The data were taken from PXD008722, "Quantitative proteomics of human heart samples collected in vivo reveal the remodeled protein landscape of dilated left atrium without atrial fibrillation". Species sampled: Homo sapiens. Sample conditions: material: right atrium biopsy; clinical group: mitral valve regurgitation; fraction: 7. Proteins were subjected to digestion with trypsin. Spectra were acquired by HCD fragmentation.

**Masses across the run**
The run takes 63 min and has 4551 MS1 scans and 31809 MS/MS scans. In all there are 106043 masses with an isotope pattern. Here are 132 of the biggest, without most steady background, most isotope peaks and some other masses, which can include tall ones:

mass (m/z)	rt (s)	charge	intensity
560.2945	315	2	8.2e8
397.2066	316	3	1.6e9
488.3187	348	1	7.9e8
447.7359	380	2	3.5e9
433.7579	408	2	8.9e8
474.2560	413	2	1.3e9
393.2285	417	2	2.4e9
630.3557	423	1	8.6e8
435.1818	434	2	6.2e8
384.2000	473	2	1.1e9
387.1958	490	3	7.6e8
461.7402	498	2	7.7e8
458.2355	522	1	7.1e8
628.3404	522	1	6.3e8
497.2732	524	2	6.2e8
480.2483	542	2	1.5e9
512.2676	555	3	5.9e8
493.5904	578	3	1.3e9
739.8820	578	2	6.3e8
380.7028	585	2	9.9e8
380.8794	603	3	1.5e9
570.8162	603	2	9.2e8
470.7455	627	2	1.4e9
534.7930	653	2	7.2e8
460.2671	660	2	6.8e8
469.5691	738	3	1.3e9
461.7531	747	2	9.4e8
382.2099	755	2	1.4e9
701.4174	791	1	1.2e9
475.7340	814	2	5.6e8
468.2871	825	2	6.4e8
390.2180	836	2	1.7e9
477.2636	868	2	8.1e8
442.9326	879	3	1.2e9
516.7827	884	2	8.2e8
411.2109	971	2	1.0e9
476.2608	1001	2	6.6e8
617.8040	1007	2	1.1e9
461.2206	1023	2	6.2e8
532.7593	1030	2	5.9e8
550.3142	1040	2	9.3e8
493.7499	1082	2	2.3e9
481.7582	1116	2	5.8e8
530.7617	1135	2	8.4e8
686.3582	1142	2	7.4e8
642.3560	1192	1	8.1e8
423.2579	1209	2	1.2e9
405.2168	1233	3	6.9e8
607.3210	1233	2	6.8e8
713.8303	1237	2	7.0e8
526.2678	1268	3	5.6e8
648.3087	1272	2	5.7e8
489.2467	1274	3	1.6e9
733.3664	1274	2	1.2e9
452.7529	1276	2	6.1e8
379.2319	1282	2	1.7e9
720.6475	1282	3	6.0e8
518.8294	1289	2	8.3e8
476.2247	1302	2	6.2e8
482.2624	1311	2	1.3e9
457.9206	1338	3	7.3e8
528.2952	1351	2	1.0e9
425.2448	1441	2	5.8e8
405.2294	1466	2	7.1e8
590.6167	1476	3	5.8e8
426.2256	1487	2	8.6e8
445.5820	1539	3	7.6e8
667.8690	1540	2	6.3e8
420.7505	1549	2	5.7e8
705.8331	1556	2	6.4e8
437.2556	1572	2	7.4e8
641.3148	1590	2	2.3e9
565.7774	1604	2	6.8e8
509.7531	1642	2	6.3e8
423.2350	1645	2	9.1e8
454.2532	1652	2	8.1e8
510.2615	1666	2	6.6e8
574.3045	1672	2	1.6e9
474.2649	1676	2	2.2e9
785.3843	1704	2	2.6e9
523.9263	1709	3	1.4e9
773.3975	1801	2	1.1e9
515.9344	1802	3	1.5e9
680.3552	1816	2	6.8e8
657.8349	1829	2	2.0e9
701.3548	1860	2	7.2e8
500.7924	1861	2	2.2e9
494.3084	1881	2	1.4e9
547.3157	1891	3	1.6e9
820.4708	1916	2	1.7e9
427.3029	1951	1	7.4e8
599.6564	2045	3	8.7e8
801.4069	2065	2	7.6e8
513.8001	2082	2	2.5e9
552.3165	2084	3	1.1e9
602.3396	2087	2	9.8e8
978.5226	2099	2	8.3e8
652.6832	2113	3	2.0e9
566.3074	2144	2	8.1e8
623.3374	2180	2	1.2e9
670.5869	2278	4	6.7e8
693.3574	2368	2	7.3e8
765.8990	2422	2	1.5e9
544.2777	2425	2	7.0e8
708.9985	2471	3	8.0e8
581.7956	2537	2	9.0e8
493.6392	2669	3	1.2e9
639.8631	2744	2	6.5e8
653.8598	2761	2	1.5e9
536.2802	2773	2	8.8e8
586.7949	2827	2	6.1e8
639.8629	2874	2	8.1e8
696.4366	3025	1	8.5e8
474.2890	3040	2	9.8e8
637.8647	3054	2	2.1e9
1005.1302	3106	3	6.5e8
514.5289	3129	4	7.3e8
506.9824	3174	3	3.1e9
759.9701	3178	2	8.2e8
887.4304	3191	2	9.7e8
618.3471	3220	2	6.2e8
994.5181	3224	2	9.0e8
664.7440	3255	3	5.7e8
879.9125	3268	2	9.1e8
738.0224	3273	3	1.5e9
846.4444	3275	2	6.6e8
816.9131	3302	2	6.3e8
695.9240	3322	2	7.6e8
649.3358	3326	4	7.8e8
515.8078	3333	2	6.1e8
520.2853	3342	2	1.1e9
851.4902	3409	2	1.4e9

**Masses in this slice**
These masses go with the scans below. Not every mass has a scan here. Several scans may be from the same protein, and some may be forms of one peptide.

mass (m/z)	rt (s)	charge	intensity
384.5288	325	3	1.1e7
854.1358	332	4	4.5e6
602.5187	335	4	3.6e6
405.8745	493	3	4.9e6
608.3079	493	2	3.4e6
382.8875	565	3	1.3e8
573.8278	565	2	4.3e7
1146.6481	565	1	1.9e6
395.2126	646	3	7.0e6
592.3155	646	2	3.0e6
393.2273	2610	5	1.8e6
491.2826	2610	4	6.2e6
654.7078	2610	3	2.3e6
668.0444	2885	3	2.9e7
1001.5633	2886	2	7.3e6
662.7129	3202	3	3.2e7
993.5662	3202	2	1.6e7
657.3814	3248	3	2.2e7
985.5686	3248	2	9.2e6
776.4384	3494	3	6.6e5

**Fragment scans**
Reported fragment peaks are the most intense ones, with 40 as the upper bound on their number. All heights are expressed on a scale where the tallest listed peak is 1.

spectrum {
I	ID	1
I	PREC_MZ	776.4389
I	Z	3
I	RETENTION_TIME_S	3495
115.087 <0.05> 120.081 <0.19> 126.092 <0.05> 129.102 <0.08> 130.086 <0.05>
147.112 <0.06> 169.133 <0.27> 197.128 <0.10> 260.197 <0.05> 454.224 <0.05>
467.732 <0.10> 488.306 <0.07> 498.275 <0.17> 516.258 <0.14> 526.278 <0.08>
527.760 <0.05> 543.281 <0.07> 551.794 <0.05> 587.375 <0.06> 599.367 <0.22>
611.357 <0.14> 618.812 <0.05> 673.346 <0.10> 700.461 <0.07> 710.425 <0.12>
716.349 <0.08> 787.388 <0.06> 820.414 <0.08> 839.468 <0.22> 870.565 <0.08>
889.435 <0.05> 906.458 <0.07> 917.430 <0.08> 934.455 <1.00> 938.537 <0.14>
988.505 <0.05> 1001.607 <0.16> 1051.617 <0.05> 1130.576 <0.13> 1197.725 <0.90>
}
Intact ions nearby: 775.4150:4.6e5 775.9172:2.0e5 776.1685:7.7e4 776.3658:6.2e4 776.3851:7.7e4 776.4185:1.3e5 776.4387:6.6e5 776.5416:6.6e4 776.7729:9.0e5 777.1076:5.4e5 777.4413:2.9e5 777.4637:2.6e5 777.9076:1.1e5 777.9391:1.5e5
Peak annotations: y1 +K (147.112); y2 +I (260.197); y4 +EV (488.306); y5 +V (587.375); y6 +L (700.461); y7 +K[+42.0106] (870.565); y8 +M (1001.607); y10 +PV (1197.725); y10²⁺ (599.367); b5 (526.278); b6 +F (673.346); b7 +F (820.414); b8 +N (934.455); b8²⁺ (467.732); b9²⁺ +P (516.258); b10 +V (1130.576); y1-H2O (129.102); y1-NH3 (130.086); b8-NH3 (917.430); a8 (906.458); PV-CO internal (169.133); PV internal (197.128); PVMK[+42.0106] internal (498.275); PVMK[+42.0106]L internal (611.357); PVMK[+42.0106]LV internal (710.425); Imm-F (120.081); Imm-K(ac)-NH3 (126.092)
Best match: FAGLHFFNPVPVMK[+42.0106]LVEVIK
Probability: 0.90
Other possibilities: n/a
Source protein: Hydroxyacyl-coenzyme A dehydrogenase, mitochondrial (HADH, Q16836)

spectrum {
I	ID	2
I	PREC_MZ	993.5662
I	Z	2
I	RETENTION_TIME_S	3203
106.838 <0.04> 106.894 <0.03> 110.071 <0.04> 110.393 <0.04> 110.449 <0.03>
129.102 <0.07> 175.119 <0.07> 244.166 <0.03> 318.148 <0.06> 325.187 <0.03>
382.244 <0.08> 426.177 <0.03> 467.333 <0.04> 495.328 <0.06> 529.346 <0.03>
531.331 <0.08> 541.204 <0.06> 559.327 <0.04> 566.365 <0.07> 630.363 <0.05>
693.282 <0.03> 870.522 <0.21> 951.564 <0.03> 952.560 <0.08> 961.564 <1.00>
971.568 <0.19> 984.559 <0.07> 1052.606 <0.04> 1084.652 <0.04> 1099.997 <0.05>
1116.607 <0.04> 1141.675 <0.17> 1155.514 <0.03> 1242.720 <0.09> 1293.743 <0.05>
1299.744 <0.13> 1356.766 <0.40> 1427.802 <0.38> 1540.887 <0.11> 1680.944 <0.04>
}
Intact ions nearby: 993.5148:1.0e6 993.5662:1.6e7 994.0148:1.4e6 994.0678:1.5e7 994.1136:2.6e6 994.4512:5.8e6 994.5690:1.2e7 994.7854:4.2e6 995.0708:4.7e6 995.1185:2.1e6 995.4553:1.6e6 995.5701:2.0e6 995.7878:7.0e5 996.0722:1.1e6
Peak annotations: y1 +R (175.119); y4 +QLI (529.346); y7 +PML (870.522); y8 +T (971.568); y9 +I (1084.652); y10 +G (1141.675); y11 +T (1242.720); y12 +G (1299.744); y13 +G (1356.766); y14 +A (1427.802); y15 +I (1540.887); b5 (559.327); b6 +A (630.363); b12 (1116.607); y17-CH4SO (1680.944); b4-CH4SO (382.244); b5-CH4SO (495.328); b6-CH4SO (566.365); b11-CH4SO (951.564); b12-CH4SO (1052.606); a5 (531.331); p-CH4SO²⁺ (961.564); p-H2O²⁺ (984.559); LGM[+15.9949] internal (318.148)
Best match: KLGM[+15.9949]IAGGTGITPMLQLIR
Probability: 0.99
Other possibilities: n/a
Source protein: NADH-cytochrome b5 reductase 1 (CYB5R1, Q9UHQ9)

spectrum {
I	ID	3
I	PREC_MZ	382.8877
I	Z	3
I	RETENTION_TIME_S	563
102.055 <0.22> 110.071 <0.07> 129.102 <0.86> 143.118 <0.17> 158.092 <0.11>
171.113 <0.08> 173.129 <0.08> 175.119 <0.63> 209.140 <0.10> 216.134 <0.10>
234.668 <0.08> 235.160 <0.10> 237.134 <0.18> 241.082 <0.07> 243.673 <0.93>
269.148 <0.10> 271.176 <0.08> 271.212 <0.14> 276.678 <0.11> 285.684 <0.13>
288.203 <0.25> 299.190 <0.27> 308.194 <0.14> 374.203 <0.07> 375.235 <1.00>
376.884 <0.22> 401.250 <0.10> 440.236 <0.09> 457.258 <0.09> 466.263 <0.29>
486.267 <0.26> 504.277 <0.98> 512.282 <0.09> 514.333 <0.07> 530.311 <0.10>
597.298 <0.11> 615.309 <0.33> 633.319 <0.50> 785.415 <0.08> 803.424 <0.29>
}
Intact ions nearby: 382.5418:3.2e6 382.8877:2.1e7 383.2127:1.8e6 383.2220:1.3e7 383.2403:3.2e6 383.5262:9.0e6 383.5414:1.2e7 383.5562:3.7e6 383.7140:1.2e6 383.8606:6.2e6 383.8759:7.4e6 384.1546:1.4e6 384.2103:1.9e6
Peak annotations: y1 +R (175.119); y2 +L (288.203); y3 +S (375.235); y4 +E (504.277); y5 +E (633.319); y7 +GI (803.424); y8²⁺ +K (466.263); y9²⁺ +K (530.311); b2 +SK (216.134); b4 +KG (401.250); b5 +I (514.333); y1-NH3 (158.092); y2-NH3 (271.176); y4-H2O (486.267); y5-H2O (615.309); y7-H2O (785.415); y8-H2O²⁺ (457.258); p-H2O³⁺ (376.884); GI-CO internal (143.118); GI internal (171.113); Imm-E (102.055)
Best match: SKKGIEESLR
Probability: 0.99
Other possibilities: n/a
Source protein: Hydroxyacyl-coenzyme A dehydrogenase, mitochondrial (HADH, Q16836)

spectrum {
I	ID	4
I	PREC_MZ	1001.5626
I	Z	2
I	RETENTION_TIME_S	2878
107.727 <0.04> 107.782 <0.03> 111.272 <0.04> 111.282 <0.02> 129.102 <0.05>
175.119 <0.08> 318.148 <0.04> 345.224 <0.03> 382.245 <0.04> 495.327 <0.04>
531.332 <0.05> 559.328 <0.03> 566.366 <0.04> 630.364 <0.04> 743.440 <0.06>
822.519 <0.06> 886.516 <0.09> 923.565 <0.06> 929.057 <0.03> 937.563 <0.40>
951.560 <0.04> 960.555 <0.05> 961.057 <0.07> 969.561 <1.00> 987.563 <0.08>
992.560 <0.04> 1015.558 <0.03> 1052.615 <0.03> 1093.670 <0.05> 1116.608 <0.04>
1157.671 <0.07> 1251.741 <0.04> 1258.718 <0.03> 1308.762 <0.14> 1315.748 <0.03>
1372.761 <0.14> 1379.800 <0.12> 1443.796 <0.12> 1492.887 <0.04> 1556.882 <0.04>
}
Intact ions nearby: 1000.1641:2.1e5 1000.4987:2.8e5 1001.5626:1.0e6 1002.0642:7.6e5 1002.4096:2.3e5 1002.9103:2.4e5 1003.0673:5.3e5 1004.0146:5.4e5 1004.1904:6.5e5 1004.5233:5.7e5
Compared with scan 2, the neutral mass is about 15.99 Da heavier. Recurring here: that scan's b5, b6, b12 and y1. Moved by the same mass: that scan's y7 to 886.516, y8 to 987.563, y10 to 1157.671, y11 to 1258.718, y12 to 1315.748.
Peak annotations: y1 +R (175.119); y7 (886.516); y8 +T (987.563); y10 +GI (1157.671); y11 +T (1258.718); y12 +G (1315.748); y13 +G (1372.761); y14 +A (1443.796); y15 +I (1556.882); b5 (559.328); b6 +A (630.364); b11 (1015.558); b12 +T (1116.608); y7-CH4SO (822.519); y8-CH4SO (923.565); y8-H2O (969.561); y10-CH4SO (1093.670); y12-CH4SO (1251.741); y13-CH4SO (1308.762); y14-CH4SO (1379.800); y15-CH4SO (1492.887); b4-CH4SO (382.245); b5-CH4SO (495.327); b6-CH4SO (566.366); b11-CH4SO (951.560); b12-CH4SO (1052.615); a5 (531.332); p-H2O²⁺ (992.560); LGM[+15.9949] internal (318.148)
Best match: KLGM[+15.9949]IAGGTGITPM[+15.9949]LQLIR
Probability: 0.99
Other possibilities: n/a
Source protein: NADH-cytochrome b5 reductase 1 (CYB5R1, Q9UHQ9)

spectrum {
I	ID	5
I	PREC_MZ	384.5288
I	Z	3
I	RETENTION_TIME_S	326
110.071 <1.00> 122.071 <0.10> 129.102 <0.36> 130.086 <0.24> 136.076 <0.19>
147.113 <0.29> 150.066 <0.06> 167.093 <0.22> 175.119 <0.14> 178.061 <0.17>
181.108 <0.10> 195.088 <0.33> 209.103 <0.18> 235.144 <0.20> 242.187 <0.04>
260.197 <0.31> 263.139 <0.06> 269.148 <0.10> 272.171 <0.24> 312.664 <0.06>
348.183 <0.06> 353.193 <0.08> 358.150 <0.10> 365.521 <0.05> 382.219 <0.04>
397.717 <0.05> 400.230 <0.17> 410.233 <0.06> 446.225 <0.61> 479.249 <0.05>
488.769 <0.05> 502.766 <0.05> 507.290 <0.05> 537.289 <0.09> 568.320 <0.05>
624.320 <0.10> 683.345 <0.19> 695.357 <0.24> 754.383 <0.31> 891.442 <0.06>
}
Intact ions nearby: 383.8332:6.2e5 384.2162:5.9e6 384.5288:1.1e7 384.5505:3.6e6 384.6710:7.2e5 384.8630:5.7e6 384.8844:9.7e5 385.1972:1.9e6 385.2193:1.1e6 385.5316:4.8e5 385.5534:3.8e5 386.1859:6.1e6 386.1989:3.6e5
Peak annotations: y1 +R (175.119); y2 +P (272.171); y3 +Q (400.230); y4 +H (537.289); y4²⁺ (269.148); y5 +S (624.320); y5²⁺ (312.664); y6 +A (695.357); y6²⁺ (348.183); y7²⁺ +V (397.717); y8²⁺ +Y (479.249); y9³⁺ +H (365.521); b2 +GH (195.088); b3 +Y (358.150); y3-H2O (382.219); a2 (167.093); YV-CO internal (235.144); YV internal (263.139); Imm-H (110.071); Imm-Y (136.076)
Best match: GHYVASHQPR
Probability: 0.99
Other possibilities: n/a
Source protein: Sarcoplasmic reticulum histidine-rich calcium-binding protein (HRC, P23327)

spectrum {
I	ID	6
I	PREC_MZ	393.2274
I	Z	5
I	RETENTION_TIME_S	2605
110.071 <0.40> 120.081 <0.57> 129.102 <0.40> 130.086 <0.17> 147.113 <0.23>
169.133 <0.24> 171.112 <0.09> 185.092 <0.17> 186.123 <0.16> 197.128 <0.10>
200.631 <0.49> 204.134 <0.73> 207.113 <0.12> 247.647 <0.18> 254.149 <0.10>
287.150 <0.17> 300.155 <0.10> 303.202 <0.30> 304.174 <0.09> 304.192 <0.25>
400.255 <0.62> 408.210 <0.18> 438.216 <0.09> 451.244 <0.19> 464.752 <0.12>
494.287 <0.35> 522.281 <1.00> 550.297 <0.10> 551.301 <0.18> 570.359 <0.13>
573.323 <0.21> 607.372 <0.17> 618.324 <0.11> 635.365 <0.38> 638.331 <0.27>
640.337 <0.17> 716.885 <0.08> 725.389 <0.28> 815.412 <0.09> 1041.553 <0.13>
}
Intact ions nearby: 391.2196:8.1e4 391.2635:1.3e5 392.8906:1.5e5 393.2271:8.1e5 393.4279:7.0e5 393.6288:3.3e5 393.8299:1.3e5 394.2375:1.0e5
Peak annotations: y1 +K (147.113); y2 +G (204.134); y3 +V (303.202); y4 +P (400.255); y4²⁺ (200.631); y6 +GL (570.359); b2 +FR (304.174); b3 +F (451.244); b4 +A (522.281); b5 +L (635.365); b9 (1041.553); b11²⁺ +HT (640.337); b13²⁺ +LG (725.389); y1-H2O (129.102); y1-NH3 (130.086); y2-H2O (186.123); b2-NH3 (287.150); a4 (494.287); a5 (607.372); PV-CO internal (169.133); LG internal (171.112); PV internal (197.128); PVG internal (254.149); Imm-H (110.071); Imm-F (120.081)
Best match: FRFALPTAHHTLGLPVGK
Probability: 0.99
Other possibilities: n/a
Source protein: NADH-cytochrome b5 reductase 1 (CYB5R1, Q9UHQ9)

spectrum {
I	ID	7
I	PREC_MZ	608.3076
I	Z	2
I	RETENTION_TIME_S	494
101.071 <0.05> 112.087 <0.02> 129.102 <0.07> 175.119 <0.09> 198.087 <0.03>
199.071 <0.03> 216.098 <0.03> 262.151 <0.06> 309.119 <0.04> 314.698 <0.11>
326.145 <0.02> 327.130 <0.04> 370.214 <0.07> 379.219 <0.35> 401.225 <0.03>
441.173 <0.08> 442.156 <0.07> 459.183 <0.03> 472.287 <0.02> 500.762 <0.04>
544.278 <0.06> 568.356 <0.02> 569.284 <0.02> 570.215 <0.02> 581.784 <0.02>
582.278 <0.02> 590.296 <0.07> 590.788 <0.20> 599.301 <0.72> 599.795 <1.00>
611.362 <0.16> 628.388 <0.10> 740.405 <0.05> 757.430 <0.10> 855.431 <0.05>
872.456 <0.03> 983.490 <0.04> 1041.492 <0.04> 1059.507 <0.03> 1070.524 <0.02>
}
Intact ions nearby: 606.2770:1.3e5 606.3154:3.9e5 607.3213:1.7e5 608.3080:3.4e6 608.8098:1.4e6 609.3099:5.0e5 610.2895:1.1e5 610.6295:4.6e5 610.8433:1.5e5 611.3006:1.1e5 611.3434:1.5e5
Peak annotations: y1 +R (175.119); y2 +S (262.151); y5 +PLR (628.388); y5²⁺ (314.698); y6 +E (757.430); y6²⁺ (379.219); y7 +D (872.456); y8²⁺ +Q (500.762); y9²⁺ +S (544.278); b2 +QS (216.098); b4 +QD (459.183); b9 (1041.492); y3-NH3 (401.225); y5-NH3 (611.362); y6-NH3 (740.405); y6-H2O²⁺ (370.214); y7-NH3 (855.431); y8-NH3 (983.490); y9-NH3 (1070.524); b2-H2O (198.087); b2-NH3 (199.071); b3-H2O (326.145); b3-NH3 (327.130); b4-H2O (441.173); b4-NH3 (442.156); b5-H2O (570.215); a1 (101.071); p-H2O²⁺ (599.301); p-NH3²⁺ (599.795); Imm-R-NH3 (112.087)
Best match: QSQDEPLRSR
Probability: 0.99
Other possibilities: n/a
Source protein: TAR DNA-binding protein 43 (TARDBP, Q13148)

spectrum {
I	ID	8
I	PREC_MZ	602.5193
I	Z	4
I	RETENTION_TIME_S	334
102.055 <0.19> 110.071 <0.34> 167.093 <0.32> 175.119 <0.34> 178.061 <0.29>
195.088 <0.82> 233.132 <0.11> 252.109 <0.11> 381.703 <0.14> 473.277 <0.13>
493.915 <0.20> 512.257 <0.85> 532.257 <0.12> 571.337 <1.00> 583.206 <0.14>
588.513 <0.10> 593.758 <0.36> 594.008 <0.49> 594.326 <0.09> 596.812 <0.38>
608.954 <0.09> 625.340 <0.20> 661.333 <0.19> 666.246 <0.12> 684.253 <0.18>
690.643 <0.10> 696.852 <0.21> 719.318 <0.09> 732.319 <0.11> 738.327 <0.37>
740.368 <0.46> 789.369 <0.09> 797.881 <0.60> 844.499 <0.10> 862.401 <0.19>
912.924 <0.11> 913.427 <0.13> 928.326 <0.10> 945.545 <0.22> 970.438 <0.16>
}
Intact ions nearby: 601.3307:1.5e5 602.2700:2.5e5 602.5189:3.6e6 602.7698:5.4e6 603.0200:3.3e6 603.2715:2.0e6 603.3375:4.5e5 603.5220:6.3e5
Peak annotations: y1 +R (175.119); y4 +P[+15.9949]SH (512.257); y5 +L (625.340); y6²⁺ +H (381.703); y9²⁺ +HRH (596.812); y10²⁺ +E (661.333); y11²⁺ +A (696.852); y12²⁺ +S (740.368); y12³⁺ (493.915); y13²⁺ +D (797.881); y13³⁺ (532.257); y14²⁺ +E (862.401); y15²⁺ +T (912.924); y15³⁺ (608.954); y16²⁺ +D (970.438); y18³⁺ +SE (719.318); y19³⁺ +G (738.327); b2 +GH (195.088); b3 +G (252.109); b6 +SED (583.206); b7 +T (684.253); b9 +ED (928.326); y13-NH3²⁺ (789.369); b7-H2O (666.246); a2 (167.093); Imm-E (102.055); Imm-H (110.071); y15²⁺ isotope (913.427)
Best match: GHGSEDTEDSAEHRHHLP[+15.9949]SHR
Probability: 0.50
Other possibilities: GHGSEDTEDSAEHRHHLPSH[+15.9949]R, probability 0.20
Too few site-determining ions to place the modification firmly.
Source protein: Sarcoplasmic reticulum histidine-rich calcium-binding protein (HRC, P23327), if the peptide is right

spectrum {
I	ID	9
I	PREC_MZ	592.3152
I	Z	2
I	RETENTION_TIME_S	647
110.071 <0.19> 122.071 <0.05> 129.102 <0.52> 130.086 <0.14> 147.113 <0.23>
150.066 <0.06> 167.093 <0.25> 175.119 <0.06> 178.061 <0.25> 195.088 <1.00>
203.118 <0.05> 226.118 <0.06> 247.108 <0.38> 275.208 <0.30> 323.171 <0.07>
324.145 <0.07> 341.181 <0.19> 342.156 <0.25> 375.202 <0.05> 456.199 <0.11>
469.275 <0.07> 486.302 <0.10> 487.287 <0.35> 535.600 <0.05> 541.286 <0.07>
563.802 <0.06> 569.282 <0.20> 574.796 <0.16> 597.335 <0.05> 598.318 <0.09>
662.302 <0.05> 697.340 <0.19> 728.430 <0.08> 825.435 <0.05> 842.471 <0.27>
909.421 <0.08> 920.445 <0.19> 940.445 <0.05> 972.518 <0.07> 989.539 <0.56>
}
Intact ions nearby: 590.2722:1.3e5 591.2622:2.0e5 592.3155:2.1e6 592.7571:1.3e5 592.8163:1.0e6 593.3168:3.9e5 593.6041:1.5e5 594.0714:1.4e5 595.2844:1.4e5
Peak annotations: y1 +K (147.113); y2 +K (275.208); y4 +PN[+0.9840] (487.287); y6 +IQ (728.430); y7 +N (842.471); y8 +F (989.539); y9²⁺ +H (563.802); b2 +GH (195.088); b3 +F (342.156); b4 +N (456.199); b5 +I (569.282); b6 +Q (697.340); b8 +PN[+0.9840] (909.421); y1-H2O (129.102); y1-NH3 (130.086); y4-H2O (469.275); y5-NH3 (598.318); y8-NH3 (972.518); b3-H2O (324.145); a2 (167.093); a5 (541.286); QP internal (226.118); PN[+0.9840]K internal (341.181); FNI internal (375.202); Imm-H (110.071)
Best match: GHFNIQPN[+0.9840]KK
Probability: 0.98
Other possibilities: n/a
Source protein: NADH-cytochrome b5 reductase 1 (CYB5R1, Q9UHQ9)

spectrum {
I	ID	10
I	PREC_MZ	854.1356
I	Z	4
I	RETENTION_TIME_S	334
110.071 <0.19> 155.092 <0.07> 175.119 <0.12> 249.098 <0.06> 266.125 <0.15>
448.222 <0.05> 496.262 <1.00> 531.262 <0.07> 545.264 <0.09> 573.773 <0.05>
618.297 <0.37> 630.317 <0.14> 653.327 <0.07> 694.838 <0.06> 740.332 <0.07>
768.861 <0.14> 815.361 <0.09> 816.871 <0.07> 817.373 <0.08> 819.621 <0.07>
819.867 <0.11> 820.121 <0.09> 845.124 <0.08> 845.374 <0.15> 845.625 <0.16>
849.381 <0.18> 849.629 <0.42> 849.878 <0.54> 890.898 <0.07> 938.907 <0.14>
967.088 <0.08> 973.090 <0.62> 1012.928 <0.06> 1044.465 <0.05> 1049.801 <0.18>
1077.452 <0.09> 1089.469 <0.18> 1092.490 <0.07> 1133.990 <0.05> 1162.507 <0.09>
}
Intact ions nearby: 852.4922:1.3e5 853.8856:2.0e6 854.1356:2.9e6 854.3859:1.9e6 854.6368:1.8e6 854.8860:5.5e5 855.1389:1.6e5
Peak annotations: y1 +R (175.119); y4 +PSH (496.262); y10²⁺ (618.297); y13²⁺ +VSD (768.861); y15²⁺ +ED (890.898); y17²⁺ +ED (1012.928); y18²⁺ +E (1077.452); y19²⁺ +I (1133.990); y20²⁺ +G (1162.507); y27³⁺ (1049.801); y28³⁺ +Q (1092.490); y28⁴⁺ (819.621); b2 +HQ (266.125); b5 +AHR (630.317); b7²⁺ +HQ (448.222); b9²⁺ +GH (545.264); b10²⁺ +G (573.773); b12²⁺ +IE (694.838); b14²⁺ +ED (816.871); b16²⁺ +ED (938.907); b19²⁺ +VSD (1089.469); b25³⁺ (973.090); y14-H2O²⁺ (817.373); b2-NH3 (249.098); p-H2O⁴⁺ (849.381); p-NH3⁴⁺ (849.629); Imm-H (110.071); y28⁴⁺ isotope (819.867); y28⁴⁺ 2nd isotope (820.121); p-NH3⁴⁺ isotope (849.878)
Best match: HQAHRHQGHGIEEDEDVSDGHHHRDPSHR isolated at M+1
Probability: 0.90
Other possibilities: n/a
Source protein: Sarcoplasmic reticulum histidine-rich calcium-binding protein (HRC, P23327)

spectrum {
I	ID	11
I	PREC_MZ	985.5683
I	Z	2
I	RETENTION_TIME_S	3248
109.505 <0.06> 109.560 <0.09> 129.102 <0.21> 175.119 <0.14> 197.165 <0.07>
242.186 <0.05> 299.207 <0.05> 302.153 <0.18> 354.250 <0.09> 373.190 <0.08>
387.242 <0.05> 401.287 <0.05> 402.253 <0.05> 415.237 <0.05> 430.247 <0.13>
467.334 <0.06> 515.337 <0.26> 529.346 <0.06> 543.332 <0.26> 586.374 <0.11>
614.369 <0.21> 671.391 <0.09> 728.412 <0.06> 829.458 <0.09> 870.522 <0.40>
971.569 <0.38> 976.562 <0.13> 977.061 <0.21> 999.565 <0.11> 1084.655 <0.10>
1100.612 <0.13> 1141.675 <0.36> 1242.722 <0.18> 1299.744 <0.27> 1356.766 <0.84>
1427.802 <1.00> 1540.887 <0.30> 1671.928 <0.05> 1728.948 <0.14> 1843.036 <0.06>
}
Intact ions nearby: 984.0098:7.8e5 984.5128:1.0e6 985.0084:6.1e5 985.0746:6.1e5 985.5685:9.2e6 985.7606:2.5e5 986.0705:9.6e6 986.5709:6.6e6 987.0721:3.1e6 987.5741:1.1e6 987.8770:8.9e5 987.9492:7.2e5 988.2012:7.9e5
Compared with scan 2, the neutral mass is about 16.00 Da lighter. Recurring here: that scan's y8, y9, y10, y11, y12, y13, y14 and y15. Moved by the same mass: that scan's b5 to 543.332, b6 to 614.369, b12 to 1100.612.
Peak annotations: y1 +R (175.119); y3 +LI (401.287); y4 +Q (529.346); y7 +PML (870.522); y8 +T (971.569); y9 +I (1084.655); y10 +G (1141.675); y11 +T (1242.722); y12 +G (1299.744); y13 +G (1356.766); y14 +A (1427.802); y15 +I (1540.887); y16 +M (1671.928); y17 +G (1728.948); b2 +KL (242.186); b3 +G (299.207); b4 +M (430.247); b5 +I (543.332); b6 +A (614.369); b7 +G (671.391); b8 +G (728.412); b9 +T (829.458); b9²⁺ (415.237); b11 +GI (999.565); b12 +T (1100.612); a4 (402.253); a5 (515.337); a6 (586.374); p-H2O²⁺ (976.562); p-NH3²⁺ (977.061); LGM internal (302.153); MLQ internal (373.190)
Best match: KLGMIAGGTGITPMLQLIR
Probability: 0.99
Other possibilities: n/a
Source protein: NADH-cytochrome b5 reductase 1 (CYB5R1, Q9UHQ9)

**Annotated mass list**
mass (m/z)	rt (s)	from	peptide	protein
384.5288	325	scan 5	GHYVASHQPR	HRC
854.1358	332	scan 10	HQAHRHQGHGIEEDEDVSDGHHHRDPSHR isolated at M+1	HRC
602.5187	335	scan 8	GHGSEDTEDSAEHRHHLP[+15.9949]SHR (uncertain)	HRC, if the peptide is right
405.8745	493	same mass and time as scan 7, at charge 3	QSQDEPLRSR	TARDBP
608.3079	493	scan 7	QSQDEPLRSR	TARDBP
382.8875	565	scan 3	SKKGIEESLR	HADH
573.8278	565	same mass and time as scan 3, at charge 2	SKKGIEESLR	HADH
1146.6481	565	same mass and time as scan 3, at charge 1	SKKGIEESLR	HADH
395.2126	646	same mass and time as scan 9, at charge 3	GHFNIQPN[+0.9840]KK	CYB5R1
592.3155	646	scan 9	GHFNIQPN[+0.9840]KK	CYB5R1
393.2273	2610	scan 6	FRFALPTAHHTLGLPVGK	CYB5R1
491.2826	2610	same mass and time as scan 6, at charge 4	FRFALPTAHHTLGLPVGK	CYB5R1
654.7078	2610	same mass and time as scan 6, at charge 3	FRFALPTAHHTLGLPVGK	CYB5R1
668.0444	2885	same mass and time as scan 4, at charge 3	KLGM[+15.9949]IAGGTGITPM[+15.9949]LQLIR	CYB5R1
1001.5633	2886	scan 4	KLGM[+15.9949]IAGGTGITPM[+15.9949]LQLIR	CYB5R1
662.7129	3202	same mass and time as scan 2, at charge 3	KLGM[+15.9949]IAGGTGITPMLQLIR	CYB5R1
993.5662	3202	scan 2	KLGM[+15.9949]IAGGTGITPMLQLIR	CYB5R1
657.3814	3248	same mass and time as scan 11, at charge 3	KLGMIAGGTGITPMLQLIR	CYB5R1
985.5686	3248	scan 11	KLGMIAGGTGITPMLQLIR	CYB5R1
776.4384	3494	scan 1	FAGLHFFNPVPVMK[+42.0106]LVEVIK	HADH

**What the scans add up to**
- Scans 1 and 3: 2 peptides of Hydroxyacyl-coenzyme A dehydrogenase, mitochondrial (HADH, Q16836). These scans cover residues 66-75 and 166-185 of its 314 residues.
- Scans 2, 4, 6, 9 and 11: 3 peptides of NADH-cytochrome b5 reductase 1 (CYB5R1, Q9UHQ9). These scans cover residues 64-81, 159-168 and 178-196 of its 305 residues.
- Scans 5 and 10: 2 peptides of Sarcoplasmic reticulum histidine-rich calcium-binding protein (HRC, P23327). These scans cover residues 268-296 and 388-397 of its 699 residues. Scan 8 may belong here too.